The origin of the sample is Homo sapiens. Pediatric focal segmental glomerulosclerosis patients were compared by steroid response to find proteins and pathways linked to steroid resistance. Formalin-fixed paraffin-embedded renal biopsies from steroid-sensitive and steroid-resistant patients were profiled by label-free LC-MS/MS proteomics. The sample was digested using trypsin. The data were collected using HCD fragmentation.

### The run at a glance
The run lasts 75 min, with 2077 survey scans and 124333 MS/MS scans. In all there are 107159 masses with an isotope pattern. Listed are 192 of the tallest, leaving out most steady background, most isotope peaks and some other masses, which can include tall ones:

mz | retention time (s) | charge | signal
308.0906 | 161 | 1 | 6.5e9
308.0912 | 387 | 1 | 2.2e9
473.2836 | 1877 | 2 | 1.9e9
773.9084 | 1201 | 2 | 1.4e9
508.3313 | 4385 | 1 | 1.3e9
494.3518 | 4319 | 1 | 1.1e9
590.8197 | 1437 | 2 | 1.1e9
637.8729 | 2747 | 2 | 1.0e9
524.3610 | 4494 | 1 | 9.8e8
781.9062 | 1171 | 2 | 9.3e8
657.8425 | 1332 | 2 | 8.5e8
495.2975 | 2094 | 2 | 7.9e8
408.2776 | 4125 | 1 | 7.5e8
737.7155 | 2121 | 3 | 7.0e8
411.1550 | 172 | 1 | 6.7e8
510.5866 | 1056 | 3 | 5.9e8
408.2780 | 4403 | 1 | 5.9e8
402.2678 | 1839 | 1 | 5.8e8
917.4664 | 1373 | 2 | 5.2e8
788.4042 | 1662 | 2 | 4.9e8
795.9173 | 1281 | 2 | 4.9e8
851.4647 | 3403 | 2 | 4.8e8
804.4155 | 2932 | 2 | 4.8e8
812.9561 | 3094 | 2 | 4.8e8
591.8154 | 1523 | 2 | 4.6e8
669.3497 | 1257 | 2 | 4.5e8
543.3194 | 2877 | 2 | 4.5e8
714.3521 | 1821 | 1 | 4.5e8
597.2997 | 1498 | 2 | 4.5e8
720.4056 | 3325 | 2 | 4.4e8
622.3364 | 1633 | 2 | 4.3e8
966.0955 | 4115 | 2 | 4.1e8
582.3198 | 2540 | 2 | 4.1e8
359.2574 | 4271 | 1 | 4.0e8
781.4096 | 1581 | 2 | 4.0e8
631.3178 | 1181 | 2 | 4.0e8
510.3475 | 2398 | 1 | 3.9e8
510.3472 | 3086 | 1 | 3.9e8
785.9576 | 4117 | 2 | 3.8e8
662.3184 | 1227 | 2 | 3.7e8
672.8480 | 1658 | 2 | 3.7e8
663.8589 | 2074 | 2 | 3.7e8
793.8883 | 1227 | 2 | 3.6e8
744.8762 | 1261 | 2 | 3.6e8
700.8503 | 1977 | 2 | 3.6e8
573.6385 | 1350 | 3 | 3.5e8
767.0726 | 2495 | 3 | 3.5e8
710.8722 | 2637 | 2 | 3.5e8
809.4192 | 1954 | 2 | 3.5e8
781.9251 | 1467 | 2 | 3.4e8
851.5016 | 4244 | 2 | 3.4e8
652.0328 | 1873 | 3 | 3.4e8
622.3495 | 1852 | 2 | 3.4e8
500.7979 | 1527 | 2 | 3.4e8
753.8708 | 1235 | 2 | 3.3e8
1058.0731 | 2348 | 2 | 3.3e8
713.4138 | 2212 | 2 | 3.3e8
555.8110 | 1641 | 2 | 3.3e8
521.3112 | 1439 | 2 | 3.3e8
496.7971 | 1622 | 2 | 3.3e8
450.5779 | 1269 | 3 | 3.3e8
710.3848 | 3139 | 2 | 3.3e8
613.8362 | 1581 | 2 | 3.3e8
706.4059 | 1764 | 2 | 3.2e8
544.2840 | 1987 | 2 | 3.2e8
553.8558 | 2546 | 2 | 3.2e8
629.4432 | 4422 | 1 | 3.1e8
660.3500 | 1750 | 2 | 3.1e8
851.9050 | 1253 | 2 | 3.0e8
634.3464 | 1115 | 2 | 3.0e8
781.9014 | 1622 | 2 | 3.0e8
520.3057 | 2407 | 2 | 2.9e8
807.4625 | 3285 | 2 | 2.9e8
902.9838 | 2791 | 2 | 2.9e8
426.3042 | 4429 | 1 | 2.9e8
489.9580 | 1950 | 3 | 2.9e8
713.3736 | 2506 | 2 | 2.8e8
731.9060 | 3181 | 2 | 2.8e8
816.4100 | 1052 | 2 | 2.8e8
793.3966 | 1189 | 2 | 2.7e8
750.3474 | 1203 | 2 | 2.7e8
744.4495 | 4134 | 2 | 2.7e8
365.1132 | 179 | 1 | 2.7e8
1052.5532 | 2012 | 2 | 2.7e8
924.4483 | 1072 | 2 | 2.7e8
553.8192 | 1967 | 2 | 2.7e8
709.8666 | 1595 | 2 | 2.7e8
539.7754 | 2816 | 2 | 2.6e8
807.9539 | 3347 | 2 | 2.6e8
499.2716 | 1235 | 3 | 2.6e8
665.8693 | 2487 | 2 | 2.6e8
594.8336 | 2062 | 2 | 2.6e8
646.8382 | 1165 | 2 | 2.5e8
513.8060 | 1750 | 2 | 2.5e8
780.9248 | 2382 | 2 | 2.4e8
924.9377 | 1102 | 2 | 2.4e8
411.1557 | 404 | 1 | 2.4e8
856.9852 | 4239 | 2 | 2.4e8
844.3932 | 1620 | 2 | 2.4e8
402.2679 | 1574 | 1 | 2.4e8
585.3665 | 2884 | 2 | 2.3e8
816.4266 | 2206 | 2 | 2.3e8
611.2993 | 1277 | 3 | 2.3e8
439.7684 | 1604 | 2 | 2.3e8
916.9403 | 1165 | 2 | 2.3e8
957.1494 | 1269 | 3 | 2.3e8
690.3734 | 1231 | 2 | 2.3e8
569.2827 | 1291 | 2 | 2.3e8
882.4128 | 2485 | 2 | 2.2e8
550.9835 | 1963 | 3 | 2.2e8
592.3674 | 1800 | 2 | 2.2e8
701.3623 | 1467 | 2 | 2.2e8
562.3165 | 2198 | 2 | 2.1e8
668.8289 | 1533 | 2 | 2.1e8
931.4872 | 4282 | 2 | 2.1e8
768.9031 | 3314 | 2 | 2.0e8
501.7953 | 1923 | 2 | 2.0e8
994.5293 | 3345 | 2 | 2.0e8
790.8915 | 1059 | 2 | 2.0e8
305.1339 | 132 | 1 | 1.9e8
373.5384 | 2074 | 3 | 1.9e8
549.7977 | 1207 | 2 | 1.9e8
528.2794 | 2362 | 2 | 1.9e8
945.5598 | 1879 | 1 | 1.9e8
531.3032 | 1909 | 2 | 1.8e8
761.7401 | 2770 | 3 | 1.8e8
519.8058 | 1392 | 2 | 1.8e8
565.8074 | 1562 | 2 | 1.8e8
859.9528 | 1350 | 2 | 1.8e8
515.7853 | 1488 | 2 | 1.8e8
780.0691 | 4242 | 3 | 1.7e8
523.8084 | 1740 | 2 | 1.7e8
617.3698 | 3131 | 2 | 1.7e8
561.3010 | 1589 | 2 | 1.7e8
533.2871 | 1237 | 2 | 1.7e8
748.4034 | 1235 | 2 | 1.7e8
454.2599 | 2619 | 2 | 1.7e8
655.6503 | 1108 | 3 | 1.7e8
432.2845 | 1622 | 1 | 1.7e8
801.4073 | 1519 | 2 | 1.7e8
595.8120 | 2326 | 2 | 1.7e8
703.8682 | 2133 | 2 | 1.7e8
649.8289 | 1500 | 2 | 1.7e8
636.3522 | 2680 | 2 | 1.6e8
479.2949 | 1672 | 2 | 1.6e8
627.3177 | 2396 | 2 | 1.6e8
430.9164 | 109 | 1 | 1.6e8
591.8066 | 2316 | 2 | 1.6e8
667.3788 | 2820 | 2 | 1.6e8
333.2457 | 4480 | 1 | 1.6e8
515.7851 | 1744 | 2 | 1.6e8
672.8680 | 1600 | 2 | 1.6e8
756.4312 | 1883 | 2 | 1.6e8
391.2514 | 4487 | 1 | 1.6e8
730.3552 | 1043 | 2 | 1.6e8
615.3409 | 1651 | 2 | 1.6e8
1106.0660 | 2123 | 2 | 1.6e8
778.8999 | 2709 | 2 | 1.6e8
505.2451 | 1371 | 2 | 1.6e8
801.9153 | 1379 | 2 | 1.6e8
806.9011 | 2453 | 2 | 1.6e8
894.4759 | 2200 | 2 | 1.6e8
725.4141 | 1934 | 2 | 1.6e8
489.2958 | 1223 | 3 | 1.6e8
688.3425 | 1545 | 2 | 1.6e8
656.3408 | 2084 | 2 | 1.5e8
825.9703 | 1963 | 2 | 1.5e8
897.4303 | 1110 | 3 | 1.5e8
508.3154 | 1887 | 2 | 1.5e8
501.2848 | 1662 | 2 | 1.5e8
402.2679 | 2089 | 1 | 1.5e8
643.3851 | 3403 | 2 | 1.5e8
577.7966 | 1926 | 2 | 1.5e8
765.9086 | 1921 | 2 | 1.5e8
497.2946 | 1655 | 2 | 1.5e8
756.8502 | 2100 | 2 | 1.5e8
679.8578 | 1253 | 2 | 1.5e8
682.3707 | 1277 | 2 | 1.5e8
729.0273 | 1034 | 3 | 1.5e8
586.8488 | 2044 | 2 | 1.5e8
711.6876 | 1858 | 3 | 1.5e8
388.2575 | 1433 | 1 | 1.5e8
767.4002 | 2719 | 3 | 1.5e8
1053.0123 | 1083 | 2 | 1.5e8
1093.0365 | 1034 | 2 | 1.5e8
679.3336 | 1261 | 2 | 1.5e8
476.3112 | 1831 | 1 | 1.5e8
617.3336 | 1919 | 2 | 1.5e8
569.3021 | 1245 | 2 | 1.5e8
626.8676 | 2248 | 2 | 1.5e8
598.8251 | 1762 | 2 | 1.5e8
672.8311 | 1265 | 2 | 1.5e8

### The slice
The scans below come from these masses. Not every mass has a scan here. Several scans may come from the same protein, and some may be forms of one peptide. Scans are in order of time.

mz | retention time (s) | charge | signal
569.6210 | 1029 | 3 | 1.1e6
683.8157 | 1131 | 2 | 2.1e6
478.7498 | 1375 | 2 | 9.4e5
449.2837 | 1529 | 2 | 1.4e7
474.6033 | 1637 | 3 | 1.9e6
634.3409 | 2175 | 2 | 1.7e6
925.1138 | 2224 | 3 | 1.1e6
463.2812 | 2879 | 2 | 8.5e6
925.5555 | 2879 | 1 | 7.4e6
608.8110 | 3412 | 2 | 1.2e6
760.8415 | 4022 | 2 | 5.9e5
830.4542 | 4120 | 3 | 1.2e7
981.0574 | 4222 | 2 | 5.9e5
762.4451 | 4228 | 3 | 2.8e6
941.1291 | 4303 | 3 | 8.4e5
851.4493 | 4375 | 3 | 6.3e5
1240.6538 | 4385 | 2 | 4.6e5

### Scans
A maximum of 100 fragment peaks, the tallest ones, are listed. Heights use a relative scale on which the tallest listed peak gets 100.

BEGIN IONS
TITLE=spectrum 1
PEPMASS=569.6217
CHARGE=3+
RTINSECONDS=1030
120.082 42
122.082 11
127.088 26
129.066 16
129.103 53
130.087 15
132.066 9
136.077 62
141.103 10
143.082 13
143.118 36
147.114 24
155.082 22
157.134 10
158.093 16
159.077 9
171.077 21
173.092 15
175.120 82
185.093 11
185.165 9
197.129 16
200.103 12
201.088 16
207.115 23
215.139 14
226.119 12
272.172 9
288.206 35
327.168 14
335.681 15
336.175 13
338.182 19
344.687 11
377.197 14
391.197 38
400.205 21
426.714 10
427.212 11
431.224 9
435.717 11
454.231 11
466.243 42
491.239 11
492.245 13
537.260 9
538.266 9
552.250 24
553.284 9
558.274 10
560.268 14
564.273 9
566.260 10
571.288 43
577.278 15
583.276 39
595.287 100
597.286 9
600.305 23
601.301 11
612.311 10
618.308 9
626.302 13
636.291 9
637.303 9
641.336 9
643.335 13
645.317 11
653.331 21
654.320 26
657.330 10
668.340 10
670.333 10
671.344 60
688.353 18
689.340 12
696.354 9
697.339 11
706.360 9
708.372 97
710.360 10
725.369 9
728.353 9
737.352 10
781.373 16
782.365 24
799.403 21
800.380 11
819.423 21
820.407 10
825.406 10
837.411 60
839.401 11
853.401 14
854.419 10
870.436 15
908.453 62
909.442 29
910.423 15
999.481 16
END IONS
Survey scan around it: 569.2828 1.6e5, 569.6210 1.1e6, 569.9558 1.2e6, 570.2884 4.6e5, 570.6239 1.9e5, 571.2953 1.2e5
Ranked matches: {"QAK[Methyl]EEAQAEIEQYR": 0.65, "QAKE[Methyl]EAQAEIEQYR": 0.20}
The doubt is over which residue is modified.
Protein: V-type proton ATPase subunit G 1 (ATP6V1G1, O75348)
Peak labels for the leading candidate: 136.08: Y immonium; 158.09: y1-NH3; 173.09: int(EA-CO); 175.12: y1; 200.10: b2; 201.09: int(EA); 327.17: b6-H2O^2; 336.18: b6^2; 338.18: y2; 391.20: b7-H2O^2; 400.21: b7^2; 426.71: b8-H2O^2; 427.21: b8-NH3^2; 435.72: b8^2; 454.23: b4-NH3; 466.24: y3; 491.24: b9-H2O^2; 577.28: y4-H2O; 583.28: b5-NH3; 595.29: y4; 600.31: b5; 612.31: b11-H2O^2; 653.33: b6-H2O; 654.32: b6-NH3; 671.34: b6; 708.37: y5; 781.37: b7-H2O; 782.37: b7-NH3; 799.40: b7; 837.41: y6; 853.40: b8-NH3; 870.44: b8; 908.45: y7; 999.48: b9

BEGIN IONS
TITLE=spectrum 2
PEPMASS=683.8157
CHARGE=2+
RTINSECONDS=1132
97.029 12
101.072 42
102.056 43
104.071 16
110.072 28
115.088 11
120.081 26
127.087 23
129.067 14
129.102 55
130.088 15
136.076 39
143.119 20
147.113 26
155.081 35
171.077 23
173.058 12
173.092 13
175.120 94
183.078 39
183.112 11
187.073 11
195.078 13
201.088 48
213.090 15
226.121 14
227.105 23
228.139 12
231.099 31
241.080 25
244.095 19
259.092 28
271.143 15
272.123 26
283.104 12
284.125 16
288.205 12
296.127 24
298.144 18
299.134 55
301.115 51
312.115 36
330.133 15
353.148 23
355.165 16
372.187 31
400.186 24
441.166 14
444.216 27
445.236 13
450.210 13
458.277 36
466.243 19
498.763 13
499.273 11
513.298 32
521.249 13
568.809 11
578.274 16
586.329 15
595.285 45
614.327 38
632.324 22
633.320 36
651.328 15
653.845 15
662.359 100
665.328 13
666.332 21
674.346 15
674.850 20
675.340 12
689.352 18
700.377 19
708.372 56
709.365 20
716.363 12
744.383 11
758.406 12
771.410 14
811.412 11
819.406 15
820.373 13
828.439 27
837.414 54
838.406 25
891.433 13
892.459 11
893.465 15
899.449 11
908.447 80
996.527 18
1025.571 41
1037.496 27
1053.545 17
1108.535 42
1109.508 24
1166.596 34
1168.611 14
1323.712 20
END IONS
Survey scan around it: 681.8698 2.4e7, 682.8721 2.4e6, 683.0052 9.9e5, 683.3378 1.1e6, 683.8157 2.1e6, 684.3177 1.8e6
Ranked matches: {"EEAQ[Deamidated]AEIEQYR": 0.99}
Protein: V-type proton ATPase subunit G 1 (ATP6V1G1, O75348)
Peak labels: 101.07: Q immonium; 102.06: a1; 136.08: Y immonium; 175.12: y1; 231.10: a2; 241.08: b2-H2O; 259.09: b2; 312.12: b3-H2O; 330.13: b3; 441.17: b4-H2O; 466.24: y3; 595.29: y4; 708.37: y5; 819.41: y6-H2O; 837.41: y6; 891.43: y7-NH3; 908.45: y7; 1037.50: y8; 1108.54: y9

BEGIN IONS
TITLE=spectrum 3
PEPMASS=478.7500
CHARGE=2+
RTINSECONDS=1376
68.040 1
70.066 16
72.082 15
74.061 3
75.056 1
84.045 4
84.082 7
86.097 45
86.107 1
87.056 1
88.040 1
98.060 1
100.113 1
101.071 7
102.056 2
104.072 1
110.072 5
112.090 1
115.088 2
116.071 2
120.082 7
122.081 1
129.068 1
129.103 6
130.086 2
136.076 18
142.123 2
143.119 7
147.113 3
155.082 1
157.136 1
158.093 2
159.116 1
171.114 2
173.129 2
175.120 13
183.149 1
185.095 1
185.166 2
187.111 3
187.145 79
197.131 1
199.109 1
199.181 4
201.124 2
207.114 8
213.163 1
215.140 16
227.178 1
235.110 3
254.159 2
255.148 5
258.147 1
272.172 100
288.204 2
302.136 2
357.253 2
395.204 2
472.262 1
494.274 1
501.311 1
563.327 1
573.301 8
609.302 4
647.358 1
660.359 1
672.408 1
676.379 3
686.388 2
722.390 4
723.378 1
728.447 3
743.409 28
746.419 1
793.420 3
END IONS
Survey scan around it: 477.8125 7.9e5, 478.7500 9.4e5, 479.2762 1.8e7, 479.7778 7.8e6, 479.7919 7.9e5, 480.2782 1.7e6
Ranked matches: {"YALS[Formyl]VGYR": 0.75}
Protein: Aldo-keto reductase family 1 member A1 (AKR1A1, P14550), if the peptide is right
Peak labels: 72.08: V immonium; 86.10: L/I immonium; 136.08: Y immonium; 158.09: y1-NH3; 175.12: y1; 207.11: a2; 235.11: b2; 395.20: y3; 494.27: y4; 609.30: y5; 722.39: y6; 793.42: y7

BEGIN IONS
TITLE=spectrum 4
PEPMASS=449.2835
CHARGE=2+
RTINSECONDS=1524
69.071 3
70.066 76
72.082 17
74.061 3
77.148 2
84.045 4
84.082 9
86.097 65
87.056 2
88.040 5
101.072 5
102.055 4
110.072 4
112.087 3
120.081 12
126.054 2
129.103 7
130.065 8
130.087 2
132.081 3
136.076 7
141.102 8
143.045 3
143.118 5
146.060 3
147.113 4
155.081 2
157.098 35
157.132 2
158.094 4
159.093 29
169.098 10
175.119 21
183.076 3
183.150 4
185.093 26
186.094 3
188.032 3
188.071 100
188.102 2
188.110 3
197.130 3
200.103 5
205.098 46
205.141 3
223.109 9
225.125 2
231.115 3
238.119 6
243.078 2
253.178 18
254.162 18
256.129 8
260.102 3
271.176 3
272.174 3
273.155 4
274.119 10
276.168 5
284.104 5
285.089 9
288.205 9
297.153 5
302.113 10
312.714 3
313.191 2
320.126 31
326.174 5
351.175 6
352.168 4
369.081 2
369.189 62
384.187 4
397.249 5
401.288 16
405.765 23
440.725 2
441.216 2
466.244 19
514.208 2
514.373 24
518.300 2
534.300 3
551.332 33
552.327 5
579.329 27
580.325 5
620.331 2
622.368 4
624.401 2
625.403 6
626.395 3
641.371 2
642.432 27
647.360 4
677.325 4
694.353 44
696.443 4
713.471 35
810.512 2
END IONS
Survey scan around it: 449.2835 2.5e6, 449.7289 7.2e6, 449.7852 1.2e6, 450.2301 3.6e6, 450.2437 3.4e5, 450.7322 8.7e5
Ranked matches: {"SPAQILLR": 0.98}
Protein: Aldo-keto reductase family 1 member A1 (AKR1A1, P14550) (or a close relative)
Peak labels: 70.07: P immonium; 84.05: Q-NH3 immonium; 86.10: L/I immonium; 101.07: Q immonium; 112.09: R-NH3 immonium; 157.10: a2; 158.09: y1-NH3; 175.12: y1; 185.09: b2; 186.09: b2+i; 238.12: b3-H2O; 256.13: b3; 271.18: y2-NH3; 288.21: y2; 313.19: int(AQI); 384.19: b4; 397.25: y7-NH3^2; 401.29: y3; 405.77: y7^2; 514.37: y4; 625.40: y5-NH3; 642.43: y5; 696.44: y6-NH3; 713.47: y6; 810.51: y7

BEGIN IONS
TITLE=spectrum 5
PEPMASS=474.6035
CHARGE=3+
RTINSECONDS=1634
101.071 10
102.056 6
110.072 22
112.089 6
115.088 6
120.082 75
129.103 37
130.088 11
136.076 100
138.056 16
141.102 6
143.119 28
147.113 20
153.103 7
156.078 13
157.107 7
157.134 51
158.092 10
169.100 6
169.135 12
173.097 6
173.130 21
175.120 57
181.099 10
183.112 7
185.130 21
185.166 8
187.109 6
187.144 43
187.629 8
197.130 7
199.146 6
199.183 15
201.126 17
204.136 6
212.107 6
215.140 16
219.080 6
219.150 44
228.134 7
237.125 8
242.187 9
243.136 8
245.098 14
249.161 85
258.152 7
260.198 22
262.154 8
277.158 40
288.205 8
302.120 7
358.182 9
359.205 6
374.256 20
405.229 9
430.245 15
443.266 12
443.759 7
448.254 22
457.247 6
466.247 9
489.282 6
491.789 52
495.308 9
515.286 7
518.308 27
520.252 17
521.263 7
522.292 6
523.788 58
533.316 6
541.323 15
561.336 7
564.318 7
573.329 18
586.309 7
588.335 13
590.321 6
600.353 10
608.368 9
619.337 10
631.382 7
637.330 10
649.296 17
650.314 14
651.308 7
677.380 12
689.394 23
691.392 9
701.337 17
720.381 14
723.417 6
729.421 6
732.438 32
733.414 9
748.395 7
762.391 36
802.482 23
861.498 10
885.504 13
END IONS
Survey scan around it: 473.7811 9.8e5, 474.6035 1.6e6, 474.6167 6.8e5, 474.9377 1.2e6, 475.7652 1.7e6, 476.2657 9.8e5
Ranked matches: {"YIVPM[Oxidation]LTVDGK[Methyl]R": 0.75, "YIVP[Oxidation]MLTVDGK[Methyl]R": 0.15}
The doubt is over which residue is modified.
Protein: Aldo-keto reductase family 1 member A1 (AKR1A1, P14550)
Peak labels for the leading candidate: 112.09: R-NH3 immonium; 136.08: Y immonium; 157.11: y1-H2O; 158.09: y1-NH3; 175.12: y1; 187.63: y3^2; 249.16: a2; 277.16: b2; 358.18: int(PM[Oxidation]L); 374.26: y3; 457.25: int(IVPM[Oxidation]); 466.25: y8-H2O^2; 489.28: y4; 491.79: y9-CH4SO^2; 515.29: y9-NH3^2; 523.79: y9^2; 541.32: y10-CH4SO^2; 564.32: y10-H2O^2; 573.33: y10^2; 588.34: y5; 689.39: y6; 802.48: y7

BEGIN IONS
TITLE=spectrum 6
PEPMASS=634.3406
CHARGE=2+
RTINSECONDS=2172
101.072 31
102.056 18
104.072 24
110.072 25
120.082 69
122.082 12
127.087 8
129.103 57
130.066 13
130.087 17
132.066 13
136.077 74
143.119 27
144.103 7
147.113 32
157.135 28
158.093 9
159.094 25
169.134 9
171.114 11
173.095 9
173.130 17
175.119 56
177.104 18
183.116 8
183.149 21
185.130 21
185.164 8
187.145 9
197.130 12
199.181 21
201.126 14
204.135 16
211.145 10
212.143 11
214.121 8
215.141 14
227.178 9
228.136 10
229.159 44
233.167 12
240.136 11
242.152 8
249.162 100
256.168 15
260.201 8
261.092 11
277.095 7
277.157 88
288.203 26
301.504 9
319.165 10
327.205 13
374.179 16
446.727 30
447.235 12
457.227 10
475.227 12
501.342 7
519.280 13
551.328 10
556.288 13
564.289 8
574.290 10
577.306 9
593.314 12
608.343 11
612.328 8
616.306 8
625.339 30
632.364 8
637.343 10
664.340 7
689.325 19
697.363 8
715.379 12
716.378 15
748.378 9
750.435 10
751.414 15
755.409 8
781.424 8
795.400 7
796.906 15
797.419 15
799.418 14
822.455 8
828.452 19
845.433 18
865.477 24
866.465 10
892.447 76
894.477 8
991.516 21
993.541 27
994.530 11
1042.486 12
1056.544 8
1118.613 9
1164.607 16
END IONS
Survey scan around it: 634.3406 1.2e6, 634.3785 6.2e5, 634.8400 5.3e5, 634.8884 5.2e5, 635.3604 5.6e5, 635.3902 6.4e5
Ranked matches: {"YIVPM[Dioxidation]LTVDGK": 0.90}
Protein: Aldo-keto reductase family 1 member A1 (AKR1A1, P14550)
Peak labels: 129.10: y1-H2O; 130.09: y1-NH3; 136.08: Y immonium; 147.11: y1; 204.14: y2; 249.16: a2; 277.16: b2; 319.17: y3; 446.73: y8^2; 475.23: int(PM[Dioxidation]LT); 519.28: y5; 574.29: int(PM[Dioxidation]LTV); 632.36: y6; 689.33: int(PM[Dioxidation]LTVD); 795.40: y7; 892.45: y8; 991.52: y9

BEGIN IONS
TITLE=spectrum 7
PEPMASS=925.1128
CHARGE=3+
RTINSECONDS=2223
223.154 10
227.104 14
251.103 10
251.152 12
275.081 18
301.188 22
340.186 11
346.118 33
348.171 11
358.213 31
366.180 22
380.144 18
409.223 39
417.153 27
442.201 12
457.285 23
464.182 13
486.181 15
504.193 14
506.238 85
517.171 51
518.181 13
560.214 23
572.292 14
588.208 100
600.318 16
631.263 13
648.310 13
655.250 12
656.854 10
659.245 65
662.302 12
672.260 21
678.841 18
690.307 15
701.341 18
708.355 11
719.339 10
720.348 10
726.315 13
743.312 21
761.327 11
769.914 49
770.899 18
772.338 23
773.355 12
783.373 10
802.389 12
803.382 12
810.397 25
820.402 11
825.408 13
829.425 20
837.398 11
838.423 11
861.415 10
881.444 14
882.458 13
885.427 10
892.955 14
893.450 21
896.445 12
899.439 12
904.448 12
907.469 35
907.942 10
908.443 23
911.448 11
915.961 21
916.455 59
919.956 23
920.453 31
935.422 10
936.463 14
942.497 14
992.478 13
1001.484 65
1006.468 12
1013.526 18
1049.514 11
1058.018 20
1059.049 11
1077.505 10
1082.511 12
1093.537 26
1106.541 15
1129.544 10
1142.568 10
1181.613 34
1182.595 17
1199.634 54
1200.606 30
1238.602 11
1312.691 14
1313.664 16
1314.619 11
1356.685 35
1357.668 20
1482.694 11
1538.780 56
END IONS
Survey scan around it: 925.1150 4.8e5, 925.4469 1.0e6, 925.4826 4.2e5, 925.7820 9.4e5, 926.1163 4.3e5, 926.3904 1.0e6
Ranked matches: {"HIDC[Trioxidation]AAIYGNEPEIGEALKEDVGPGK": 0.90}
Protein: Aldo-keto reductase family 1 member A1 (AKR1A1, P14550)
Peak labels: 223.15: a2; 227.10: int(EP); 251.15: b2; 301.19: y3; 340.19: int(PEI); 348.17: b3-H2O; 358.21: y4; 366.18: b3; 457.29: y5; 517.17: b4; 560.21: a5; 588.21: b5; 600.32: y12^2; 656.85: y13^2; 659.25: b6; 701.34: y7; 769.91: y15^2; 772.34: b7; 803.38: y23^3; 825.41: y16-H2O^2; 829.43: y8; 882.46: y17-H2O^2; 911.45: y18-NH3^2; 919.96: y18^2; 920.45: y18^2+i; 992.48: y19-H2O^2; 1001.48: y19^2; 1049.51: y20-NH3^2; 1058.02: y20^2; 1093.54: y21^2; 1181.61: y12-H2O; 1182.60: y12-NH3; 1199.63: y12; 1312.69: y13; 1538.78: y15

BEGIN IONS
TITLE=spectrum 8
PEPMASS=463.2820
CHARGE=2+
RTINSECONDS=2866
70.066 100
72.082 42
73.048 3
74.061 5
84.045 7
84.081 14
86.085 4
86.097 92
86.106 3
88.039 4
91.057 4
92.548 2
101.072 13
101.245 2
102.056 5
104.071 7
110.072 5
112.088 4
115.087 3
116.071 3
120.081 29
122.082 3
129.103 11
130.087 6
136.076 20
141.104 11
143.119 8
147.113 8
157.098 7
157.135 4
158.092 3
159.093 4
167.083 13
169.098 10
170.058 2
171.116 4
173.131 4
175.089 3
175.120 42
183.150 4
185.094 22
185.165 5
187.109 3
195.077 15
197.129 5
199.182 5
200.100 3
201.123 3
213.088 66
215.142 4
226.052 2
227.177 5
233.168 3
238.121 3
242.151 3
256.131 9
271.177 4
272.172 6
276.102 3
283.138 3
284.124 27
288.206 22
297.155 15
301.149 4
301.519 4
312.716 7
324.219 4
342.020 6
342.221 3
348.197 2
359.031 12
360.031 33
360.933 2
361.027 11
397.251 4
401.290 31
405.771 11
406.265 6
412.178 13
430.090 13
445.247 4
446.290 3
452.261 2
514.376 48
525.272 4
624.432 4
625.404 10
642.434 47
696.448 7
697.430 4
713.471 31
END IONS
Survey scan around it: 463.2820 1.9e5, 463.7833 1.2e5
Against scan 4, this peptide measures about 28.00 Da heavier. The peaks in common include scan 4's y1, y2, y3, y4, y5, y6 and y7^2. Moved by the same mass: scan 4's b2 to 213.09, b3 to 284.12.
Ranked matches: {"[Formyl]-SPAQILLR": 0.90}
Protein: Aldo-keto reductase family 1 member A1 (AKR1A1, P14550) (or a close relative)
Peak labels: 70.07: P immonium; 84.05: Q-NH3 immonium; 86.10: L/I immonium; 88.04: a1; 101.07: Q immonium; 112.09: R-NH3 immonium; 141.10: int(PA-CO); 158.09: y1-NH3; 169.10: int(PA); 175.12: y1; 185.09: a2; 195.08: b2-H2O; 199.18: int(IL-CO); 213.09: b2; 227.18: int(IL); 242.15: int(QI); 256.13: a3; 271.18: y2-NH3; 284.12: b3; 288.21: y2; 397.25: y7-NH3^2; 401.29: y3; 405.77: y7^2; 514.38: y4; 525.27: b5; 625.40: y5-NH3; 642.43: y5; 696.45: y6-NH3; 713.47: y6

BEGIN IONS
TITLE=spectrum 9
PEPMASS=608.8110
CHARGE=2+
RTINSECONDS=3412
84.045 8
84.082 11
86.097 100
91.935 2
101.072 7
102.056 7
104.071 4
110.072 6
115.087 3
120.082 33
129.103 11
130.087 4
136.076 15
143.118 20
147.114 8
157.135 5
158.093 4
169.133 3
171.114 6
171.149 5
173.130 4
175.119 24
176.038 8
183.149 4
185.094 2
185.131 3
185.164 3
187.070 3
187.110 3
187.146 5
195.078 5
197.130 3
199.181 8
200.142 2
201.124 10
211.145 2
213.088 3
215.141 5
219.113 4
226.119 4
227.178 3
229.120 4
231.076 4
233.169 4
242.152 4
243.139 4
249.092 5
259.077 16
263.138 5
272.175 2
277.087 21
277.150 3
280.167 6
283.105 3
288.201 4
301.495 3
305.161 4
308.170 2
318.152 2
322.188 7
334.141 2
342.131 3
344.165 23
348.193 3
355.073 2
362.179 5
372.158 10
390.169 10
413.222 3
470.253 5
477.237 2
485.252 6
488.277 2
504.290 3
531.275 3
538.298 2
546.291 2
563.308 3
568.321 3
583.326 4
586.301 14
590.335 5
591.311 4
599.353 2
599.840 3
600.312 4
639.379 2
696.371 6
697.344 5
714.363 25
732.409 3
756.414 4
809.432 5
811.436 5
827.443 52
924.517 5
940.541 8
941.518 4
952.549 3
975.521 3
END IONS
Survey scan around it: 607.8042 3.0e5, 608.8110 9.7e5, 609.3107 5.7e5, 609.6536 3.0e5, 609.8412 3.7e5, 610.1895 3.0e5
Ranked matches: {"[Formyl]-M[Oxidation]TILQTYFR": 0.90}
Protein: V-type proton ATPase subunit G 1 (ATP6V1G1, O75348)
Peak labels: 84.05: Q-NH3 immonium; 86.10: L/I immonium; 101.07: Q immonium; 120.08: F immonium; 136.08: Y immonium; 158.09: y1-NH3; 175.12: y1; 176.04: b1; 187.15: int(TI-CO); 197.13: int(TI-H2O); 199.18: int(IL-CO); 213.09: b2-CH4SO; 215.14: int(TI); 227.18: int(IL); 242.15: int(LQ); 249.09: a2; 259.08: b2-H2O; 277.09: b2; 305.16: y2-NH3; 322.19: y2; 362.18: a3; 372.16: b3-H2O; 390.17: b3; 485.25: y3; 586.30: y4; 714.36: y5; 809.43: y6-H2O; 827.44: y6

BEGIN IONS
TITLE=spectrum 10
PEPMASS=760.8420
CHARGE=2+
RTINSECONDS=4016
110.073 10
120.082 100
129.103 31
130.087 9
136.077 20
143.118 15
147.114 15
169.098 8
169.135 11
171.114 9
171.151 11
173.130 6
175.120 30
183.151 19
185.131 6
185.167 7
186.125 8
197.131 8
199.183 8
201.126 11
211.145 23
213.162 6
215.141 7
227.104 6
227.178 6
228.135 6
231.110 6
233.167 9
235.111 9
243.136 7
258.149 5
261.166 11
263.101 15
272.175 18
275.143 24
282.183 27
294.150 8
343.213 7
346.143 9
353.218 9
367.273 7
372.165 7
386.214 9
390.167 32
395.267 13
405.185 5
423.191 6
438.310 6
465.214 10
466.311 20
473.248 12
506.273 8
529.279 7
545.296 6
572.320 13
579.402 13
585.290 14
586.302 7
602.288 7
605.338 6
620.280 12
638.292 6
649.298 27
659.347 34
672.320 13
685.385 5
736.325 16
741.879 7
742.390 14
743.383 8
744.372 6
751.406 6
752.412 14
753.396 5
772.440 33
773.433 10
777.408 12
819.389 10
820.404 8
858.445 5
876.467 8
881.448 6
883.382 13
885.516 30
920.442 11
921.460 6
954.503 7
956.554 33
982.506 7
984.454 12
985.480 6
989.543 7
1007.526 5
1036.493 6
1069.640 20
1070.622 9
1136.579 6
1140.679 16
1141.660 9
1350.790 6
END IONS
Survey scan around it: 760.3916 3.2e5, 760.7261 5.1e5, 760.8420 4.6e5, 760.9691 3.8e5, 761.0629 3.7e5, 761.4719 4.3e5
Ranked matches: {"[Formyl]-VFDFTFSPEEM[Oxidation]K": 0.85}
Protein: Aldo-keto reductase family 1 member A1 (AKR1A1, P14550)
Peak labels: 120.08: F immonium; 129.10: y1-H2O; 130.09: y1-NH3; 147.11: y1; 275.14: b2; 294.15: y2; 372.17: b3-H2O; 390.17: b3; 405.19: y3-H2O; 423.19: y3; 585.29: y5-CH4SO; 620.28: b5-H2O; 638.29: b5; 649.30: y5; 736.33: y6; 883.38: y7; 920.44: y8-CH4SO; 984.45: y8

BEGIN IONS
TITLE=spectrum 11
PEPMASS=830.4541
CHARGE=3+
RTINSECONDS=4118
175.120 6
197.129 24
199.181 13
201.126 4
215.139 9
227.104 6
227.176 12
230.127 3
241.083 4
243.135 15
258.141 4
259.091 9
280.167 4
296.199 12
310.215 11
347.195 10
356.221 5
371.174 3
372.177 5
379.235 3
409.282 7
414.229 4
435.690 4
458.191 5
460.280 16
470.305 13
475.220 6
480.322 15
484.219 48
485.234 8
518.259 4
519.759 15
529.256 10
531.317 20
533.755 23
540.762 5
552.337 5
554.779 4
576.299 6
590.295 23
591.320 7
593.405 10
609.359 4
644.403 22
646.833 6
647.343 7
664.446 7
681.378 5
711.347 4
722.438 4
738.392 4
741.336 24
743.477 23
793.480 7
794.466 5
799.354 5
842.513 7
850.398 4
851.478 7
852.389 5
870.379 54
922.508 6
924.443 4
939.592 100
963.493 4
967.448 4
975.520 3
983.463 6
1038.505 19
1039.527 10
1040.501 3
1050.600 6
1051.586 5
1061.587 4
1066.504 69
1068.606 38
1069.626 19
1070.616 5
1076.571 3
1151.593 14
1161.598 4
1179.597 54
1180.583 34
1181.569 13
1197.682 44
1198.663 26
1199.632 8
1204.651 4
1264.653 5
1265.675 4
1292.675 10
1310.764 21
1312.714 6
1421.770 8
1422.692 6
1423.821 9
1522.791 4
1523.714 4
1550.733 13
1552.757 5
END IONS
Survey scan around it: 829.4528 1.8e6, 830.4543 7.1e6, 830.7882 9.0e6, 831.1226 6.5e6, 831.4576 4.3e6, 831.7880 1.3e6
Ranked matches: {"AWRDPDEPVLLEEPVVLALAEK": 0.99}
Protein: Aldo-keto reductase family 1 member A1 (AKR1A1, P14550)
Peak labels: 197.13: int(PV); 199.18: int(LL-CO); 215.14: int(LE-CO); 227.10: int(EP); 227.18: int(LL); 230.13: a2; 243.14: int(LE); 258.14: y2-H2O; 296.20: int(PVV); 310.22: int(PVL); 347.20: y3; 356.22: int(LLE); 371.17: b6^2; 372.18: int(LEE); 409.28: int(PVVL); 414.23: b3; 435.69: b7^2; 460.28: y4; 470.31: y9^2; 475.22: b8-H2O^2; 480.32: int(PVVLA); 484.22: b8^2; 529.26: b4; 531.32: y5; 533.76: b9^2; 590.30: b10^2; 593.41: int(PVVLAL); 644.40: y6; 646.83: b11^2; 741.34: b6; 743.48: y7; 870.38: b7; 939.59: y9; 967.45: b8; 1038.51: a9; 1066.50: b9; 1151.59: a10; 1179.60: b10; 1197.68: y11; 1292.68: b11; 1310.76: y12; 1550.73: b13

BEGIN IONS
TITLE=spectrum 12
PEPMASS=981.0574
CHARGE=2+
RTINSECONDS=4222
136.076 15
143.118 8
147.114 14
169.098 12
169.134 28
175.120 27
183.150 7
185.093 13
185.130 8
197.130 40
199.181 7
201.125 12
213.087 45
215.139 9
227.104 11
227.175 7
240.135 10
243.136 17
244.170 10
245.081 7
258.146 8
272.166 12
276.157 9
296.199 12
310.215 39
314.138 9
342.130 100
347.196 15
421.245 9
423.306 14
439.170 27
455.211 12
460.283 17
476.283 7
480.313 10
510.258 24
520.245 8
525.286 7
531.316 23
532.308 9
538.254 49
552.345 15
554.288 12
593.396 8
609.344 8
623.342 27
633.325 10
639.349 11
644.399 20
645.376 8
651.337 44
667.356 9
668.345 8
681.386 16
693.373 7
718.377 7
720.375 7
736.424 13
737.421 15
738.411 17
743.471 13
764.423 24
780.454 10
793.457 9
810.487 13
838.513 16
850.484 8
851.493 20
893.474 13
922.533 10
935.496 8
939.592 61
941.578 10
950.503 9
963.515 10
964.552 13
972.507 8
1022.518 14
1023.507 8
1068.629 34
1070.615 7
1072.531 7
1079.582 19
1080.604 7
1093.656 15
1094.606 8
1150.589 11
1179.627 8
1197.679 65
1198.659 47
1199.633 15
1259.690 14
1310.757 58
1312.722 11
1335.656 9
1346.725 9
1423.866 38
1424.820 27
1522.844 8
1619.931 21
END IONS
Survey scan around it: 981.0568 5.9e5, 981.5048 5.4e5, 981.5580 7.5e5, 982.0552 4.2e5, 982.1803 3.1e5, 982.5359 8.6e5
Against scan 11, the neutral mass is about 528.24 Da lighter. Shared peaks include that scan's y3, y4, y5, y6, y7, y9, y11 and y12. Moved by the same mass: that scan's b7 to 342.13 (b3 here), b9 to 538.25 (b5 here), b11 to 764.42 (b7 here).
Ranked matches: {"PDEPVLLEEPVVLALAEK": 0.99}
Protein: Aldo-keto reductase family 1 member A1 (AKR1A1, P14550)
Peak labels: 147.11: y1; 169.13: int(PV-CO); 185.09: a2; 185.13: int(LA); 197.13: int(PV); 199.18: int(LL-CO); 213.09: b2; 215.14: int(LE-CO); 227.10: int(EP); 227.18: int(LL); 243.14: int(LE); 258.15: y2-H2O; 276.16: y2; 296.20: int(PVV); 310.22: int(PVL); 314.14: a3; 342.13: b3; 347.20: y3; 460.28: y4; 510.26: a5; 520.25: b5-H2O; 531.32: y5; 538.25: b5; 552.35: int(PVLLE); 623.34: a6; 633.33: b6-H2O; 644.40: y6; 651.34: b6; 681.39: int(PVLLEE); 736.42: a7; 743.47: y7; 764.42: b7; 810.49: y15^2; 893.47: b8; 939.59: y9; 1022.52: b9; 1068.63: y10; 1197.68: y11; 1310.76: y12; 1423.87: y13

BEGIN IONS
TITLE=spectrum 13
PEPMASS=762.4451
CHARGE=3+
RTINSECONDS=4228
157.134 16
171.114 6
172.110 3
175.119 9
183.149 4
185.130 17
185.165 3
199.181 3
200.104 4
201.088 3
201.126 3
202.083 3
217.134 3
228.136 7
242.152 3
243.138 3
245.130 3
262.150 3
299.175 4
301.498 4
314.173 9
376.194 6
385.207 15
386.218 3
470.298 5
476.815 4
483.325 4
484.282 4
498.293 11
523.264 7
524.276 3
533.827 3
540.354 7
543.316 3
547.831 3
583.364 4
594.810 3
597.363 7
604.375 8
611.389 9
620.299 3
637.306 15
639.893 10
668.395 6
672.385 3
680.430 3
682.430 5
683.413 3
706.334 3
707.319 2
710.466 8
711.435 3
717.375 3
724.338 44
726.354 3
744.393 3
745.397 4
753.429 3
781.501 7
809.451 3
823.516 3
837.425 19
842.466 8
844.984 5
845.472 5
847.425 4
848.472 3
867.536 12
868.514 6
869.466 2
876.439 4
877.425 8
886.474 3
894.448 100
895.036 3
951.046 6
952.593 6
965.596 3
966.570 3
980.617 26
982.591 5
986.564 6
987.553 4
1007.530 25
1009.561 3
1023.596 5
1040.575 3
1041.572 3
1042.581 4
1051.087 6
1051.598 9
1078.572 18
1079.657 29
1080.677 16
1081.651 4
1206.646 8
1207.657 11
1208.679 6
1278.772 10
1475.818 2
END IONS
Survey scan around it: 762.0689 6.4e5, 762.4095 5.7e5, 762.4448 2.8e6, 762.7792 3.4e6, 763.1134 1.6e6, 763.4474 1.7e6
Ranked matches: {"ALEALVAK[Methyl]GLVQALGLSNFNSR": 0.90}
Protein: Aldo-keto reductase family 1 member A1 (AKR1A1, P14550)
Peak labels: 157.13: a2; 171.11: int(VA); 172.11: int(QA-CO); 175.12: y1; 185.13: b2; 200.10: int(QA); 201.09: int(EA); 201.13: int(LS); 202.08: int(SN); 228.14: int(VQ); 242.15: int(ALG); 262.15: y2; 299.18: int(VQA); 314.17: b3; 376.19: y3; 385.21: b4; 470.30: a5; 498.29: b5; 523.26: y4; 540.35: b11^2; 594.81: y11-H2O^2; 597.36: b6; 604.38: b12^2; 637.31: y5; 639.89: b13^2; 668.40: b7; 706.33: y6-H2O; 707.32: y6-NH3; 724.34: y6; 781.50: b16^2; 809.45: y15^2; 837.43: y7; 844.98: y16^2; 867.54: b9; 876.44: y8-H2O; 877.43: y8-NH3; 894.45: y8; 951.05: y18^2; 980.62: b10; 986.56: y19^2; 1007.53: y9; 1042.58: y20-NH3^2; 1051.09: y20^2; 1078.57: y10; 1206.65: y11; 1207.66: y11+i; 1278.77: b13; 1475.82: y14

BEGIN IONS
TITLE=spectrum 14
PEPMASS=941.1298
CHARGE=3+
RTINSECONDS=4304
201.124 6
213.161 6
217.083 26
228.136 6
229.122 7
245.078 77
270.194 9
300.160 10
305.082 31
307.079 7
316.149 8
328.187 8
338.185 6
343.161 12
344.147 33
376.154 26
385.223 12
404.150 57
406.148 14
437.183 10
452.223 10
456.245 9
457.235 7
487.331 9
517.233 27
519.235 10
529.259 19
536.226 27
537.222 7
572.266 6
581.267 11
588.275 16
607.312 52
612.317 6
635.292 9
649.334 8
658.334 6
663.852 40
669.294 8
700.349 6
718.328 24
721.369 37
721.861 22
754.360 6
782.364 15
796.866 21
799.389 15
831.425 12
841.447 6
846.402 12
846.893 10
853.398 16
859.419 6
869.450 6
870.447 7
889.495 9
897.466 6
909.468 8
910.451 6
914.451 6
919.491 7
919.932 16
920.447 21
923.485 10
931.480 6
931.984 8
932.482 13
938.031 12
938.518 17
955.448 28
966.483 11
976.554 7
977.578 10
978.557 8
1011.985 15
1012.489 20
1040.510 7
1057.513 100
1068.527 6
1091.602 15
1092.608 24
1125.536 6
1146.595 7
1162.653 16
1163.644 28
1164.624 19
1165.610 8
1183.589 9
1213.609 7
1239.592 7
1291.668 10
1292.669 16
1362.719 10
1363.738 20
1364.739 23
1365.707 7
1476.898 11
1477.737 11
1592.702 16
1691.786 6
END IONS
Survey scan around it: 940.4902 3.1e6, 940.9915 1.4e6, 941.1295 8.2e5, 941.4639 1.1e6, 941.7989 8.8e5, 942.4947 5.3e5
Ranked matches: {"DEVLDNLLAFVC[Trioxidation]DIRPEIHENYR": 0.90}
Protein: V-type proton ATPase subunit G 1 (ATP6V1G1, O75348)
Peak labels: 213.16: int(VL); 217.08: a2; 228.14: int(NL); 245.08: b2; 270.19: int(IR); 316.15: a3; 328.19: int(VLD); 338.19: y2; 343.16: int(LDN); 344.15: b3; 385.22: int(DIR); 452.22: y3; 456.25: int(LDNL); 457.24: b4; 529.26: y8^2; 572.27: b5; 581.27: y4; 607.31: y9^2; 663.85: y10^2; 718.33: y5; 721.37: y11^2; 782.36: b7-NH3; 796.87: y12^2; 799.39: b7; 831.43: y6; 846.40: y13^2; 919.93: y14^2; 955.45: y15^2; 966.48: b9-NH3; 1011.99: y16^2; 1012.49: y16^2+i; 1057.51: y8; 1068.53: y17^2; 1125.54: y18^2; 1213.61: y9; 1239.59: y20^2; 1592.70: y12; 1691.79: y13

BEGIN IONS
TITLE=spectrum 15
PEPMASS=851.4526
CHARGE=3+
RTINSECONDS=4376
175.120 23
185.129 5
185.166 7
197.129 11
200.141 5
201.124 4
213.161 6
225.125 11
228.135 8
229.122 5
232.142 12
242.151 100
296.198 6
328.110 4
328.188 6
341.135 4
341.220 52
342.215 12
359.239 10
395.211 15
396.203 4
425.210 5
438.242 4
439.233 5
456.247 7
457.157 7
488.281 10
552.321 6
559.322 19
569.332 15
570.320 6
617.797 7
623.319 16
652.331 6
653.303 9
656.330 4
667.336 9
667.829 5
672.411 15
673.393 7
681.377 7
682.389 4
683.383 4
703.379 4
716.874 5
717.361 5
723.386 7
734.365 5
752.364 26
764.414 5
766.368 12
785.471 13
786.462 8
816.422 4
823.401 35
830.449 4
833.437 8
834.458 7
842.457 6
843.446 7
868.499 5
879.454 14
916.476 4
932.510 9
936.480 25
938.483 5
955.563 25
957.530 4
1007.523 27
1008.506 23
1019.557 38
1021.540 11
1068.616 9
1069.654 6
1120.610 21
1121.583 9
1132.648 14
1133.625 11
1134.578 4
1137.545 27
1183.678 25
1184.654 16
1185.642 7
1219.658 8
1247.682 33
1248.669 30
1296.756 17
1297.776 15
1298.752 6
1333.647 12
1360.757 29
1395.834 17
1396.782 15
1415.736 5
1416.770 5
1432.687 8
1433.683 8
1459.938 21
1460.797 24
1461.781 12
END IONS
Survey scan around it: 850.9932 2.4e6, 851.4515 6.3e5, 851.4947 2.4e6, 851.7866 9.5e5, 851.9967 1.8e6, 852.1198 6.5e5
Ranked matches: {"DPDEPVLLEEPVVLALAEK[Succinyl]YGR": 0.90}
Protein: Aldo-keto reductase family 1 member A1 (AKR1A1, P14550)
Peak labels: 175.12: y1; 232.14: y2; 296.20: int(PVV); 395.21: y3; 457.16: b4; 623.32: y4; 752.36: y5; 764.41: y13-NH3^2; 766.37: b7; 823.40: y6; 879.45: b8; 936.48: y7; 1007.52: y8; 1008.51: b9; 1120.61: y9; 1137.55: b10; 1333.65: b12

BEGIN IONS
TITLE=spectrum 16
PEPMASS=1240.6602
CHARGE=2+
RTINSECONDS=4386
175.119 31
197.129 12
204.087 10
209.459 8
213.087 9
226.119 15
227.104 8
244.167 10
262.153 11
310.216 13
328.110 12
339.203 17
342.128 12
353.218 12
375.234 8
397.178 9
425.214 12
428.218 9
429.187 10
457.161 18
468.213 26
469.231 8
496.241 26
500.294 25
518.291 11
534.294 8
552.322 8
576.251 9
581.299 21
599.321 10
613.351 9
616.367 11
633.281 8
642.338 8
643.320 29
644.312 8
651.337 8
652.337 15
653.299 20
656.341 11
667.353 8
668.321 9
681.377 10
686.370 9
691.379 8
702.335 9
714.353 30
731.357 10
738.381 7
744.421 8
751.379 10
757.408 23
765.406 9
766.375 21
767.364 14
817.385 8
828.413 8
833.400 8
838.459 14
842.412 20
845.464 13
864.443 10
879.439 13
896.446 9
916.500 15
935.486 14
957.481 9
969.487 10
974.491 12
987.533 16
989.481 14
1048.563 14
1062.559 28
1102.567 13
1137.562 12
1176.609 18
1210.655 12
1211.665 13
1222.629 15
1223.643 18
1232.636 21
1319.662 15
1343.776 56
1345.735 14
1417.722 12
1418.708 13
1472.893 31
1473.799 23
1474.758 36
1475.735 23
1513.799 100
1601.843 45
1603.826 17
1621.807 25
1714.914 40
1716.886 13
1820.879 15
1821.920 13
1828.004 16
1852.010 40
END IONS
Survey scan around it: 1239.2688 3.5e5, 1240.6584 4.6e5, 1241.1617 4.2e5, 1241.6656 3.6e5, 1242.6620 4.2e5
Relative to scan 15, the neutral mass is about 72.03 Da lighter. The peaks in common include that scan's b4, b7, b8 and y1. Shifted by that mass: that scan's y6 to 751.38, y7 to 864.44, y8 to 935.49, y9 to 1048.56.
Ranked matches: {"DPDEPVLLEEPVVLALAEK[Formyl]YGR": 0.75}
Protein: Aldo-keto reductase family 1 member A1 (AKR1A1, P14550), if the peptide is right
Peak labels: 175.12: y1; 213.09: b2; 328.11: b3; 457.16: b4; 751.38: y6; 766.38: b7; 864.44: y7; 879.44: b8; 935.49: y8; 1048.56: y9; 1343.78: y12; 1601.84: y14; 1714.91: y15; 1828.00: y16

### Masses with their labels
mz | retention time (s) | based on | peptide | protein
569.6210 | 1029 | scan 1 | QAK[Methyl]EEAQAEIEQYR (site uncertain) | ATP6V1G1
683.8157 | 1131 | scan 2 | EEAQ[Deamidated]AEIEQYR | ATP6V1G1
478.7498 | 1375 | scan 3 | YALS[Formyl]VGYR (uncertain) | AKR1A1, if the peptide is right
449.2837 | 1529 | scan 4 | SPAQILLR | AKR1A1 (or a close relative)
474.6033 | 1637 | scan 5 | YIVPM[Oxidation]LTVDGK[Methyl]R (site uncertain) | AKR1A1
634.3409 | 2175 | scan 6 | YIVPM[Dioxidation]LTVDGK | AKR1A1
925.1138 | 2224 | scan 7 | HIDC[Trioxidation]AAIYGNEPEIGEALKEDVGPGK | AKR1A1
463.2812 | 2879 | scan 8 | [Formyl]-SPAQILLR | AKR1A1 (or a close relative)
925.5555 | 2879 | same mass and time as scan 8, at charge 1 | [Formyl]-SPAQILLR | AKR1A1 (or a close relative)
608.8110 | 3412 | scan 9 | [Formyl]-M[Oxidation]TILQTYFR | ATP6V1G1
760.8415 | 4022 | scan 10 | [Formyl]-VFDFTFSPEEM[Oxidation]K | AKR1A1
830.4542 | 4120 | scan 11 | AWRDPDEPVLLEEPVVLALAEK | AKR1A1
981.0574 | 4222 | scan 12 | PDEPVLLEEPVVLALAEK | AKR1A1
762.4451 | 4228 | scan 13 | ALEALVAK[Methyl]GLVQALGLSNFNSR | AKR1A1
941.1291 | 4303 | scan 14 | DEVLDNLLAFVC[Trioxidation]DIRPEIHENYR | ATP6V1G1
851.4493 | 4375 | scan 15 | DPDEPVLLEEPVVLALAEK[Succinyl]YGR | AKR1A1
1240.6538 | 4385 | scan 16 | DPDEPVLLEEPVVLALAEK[Formyl]YGR (uncertain) | AKR1A1, if the peptide is right

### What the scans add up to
- Scans 1, 2, 9 and 14: 4 peptides of V-type proton ATPase subunit G 1 (ATP6V1G1, O75348). These scans cover residues 35-48, 81-89 and 93-115 of its 118 residues.
- Scans 4, 5, 6, 7, 8, 10, 11, 12, 13 and 15: 9 peptides of Aldo-keto reductase family 1 member A1 (AKR1A1, P14550). These scans cover residues 43-68, 146-167, 219-251, 276-287 and 298-309 of its 325 residues. 1 of the peptides could also come from a close relative. Scans 3 and 16 may belong here too.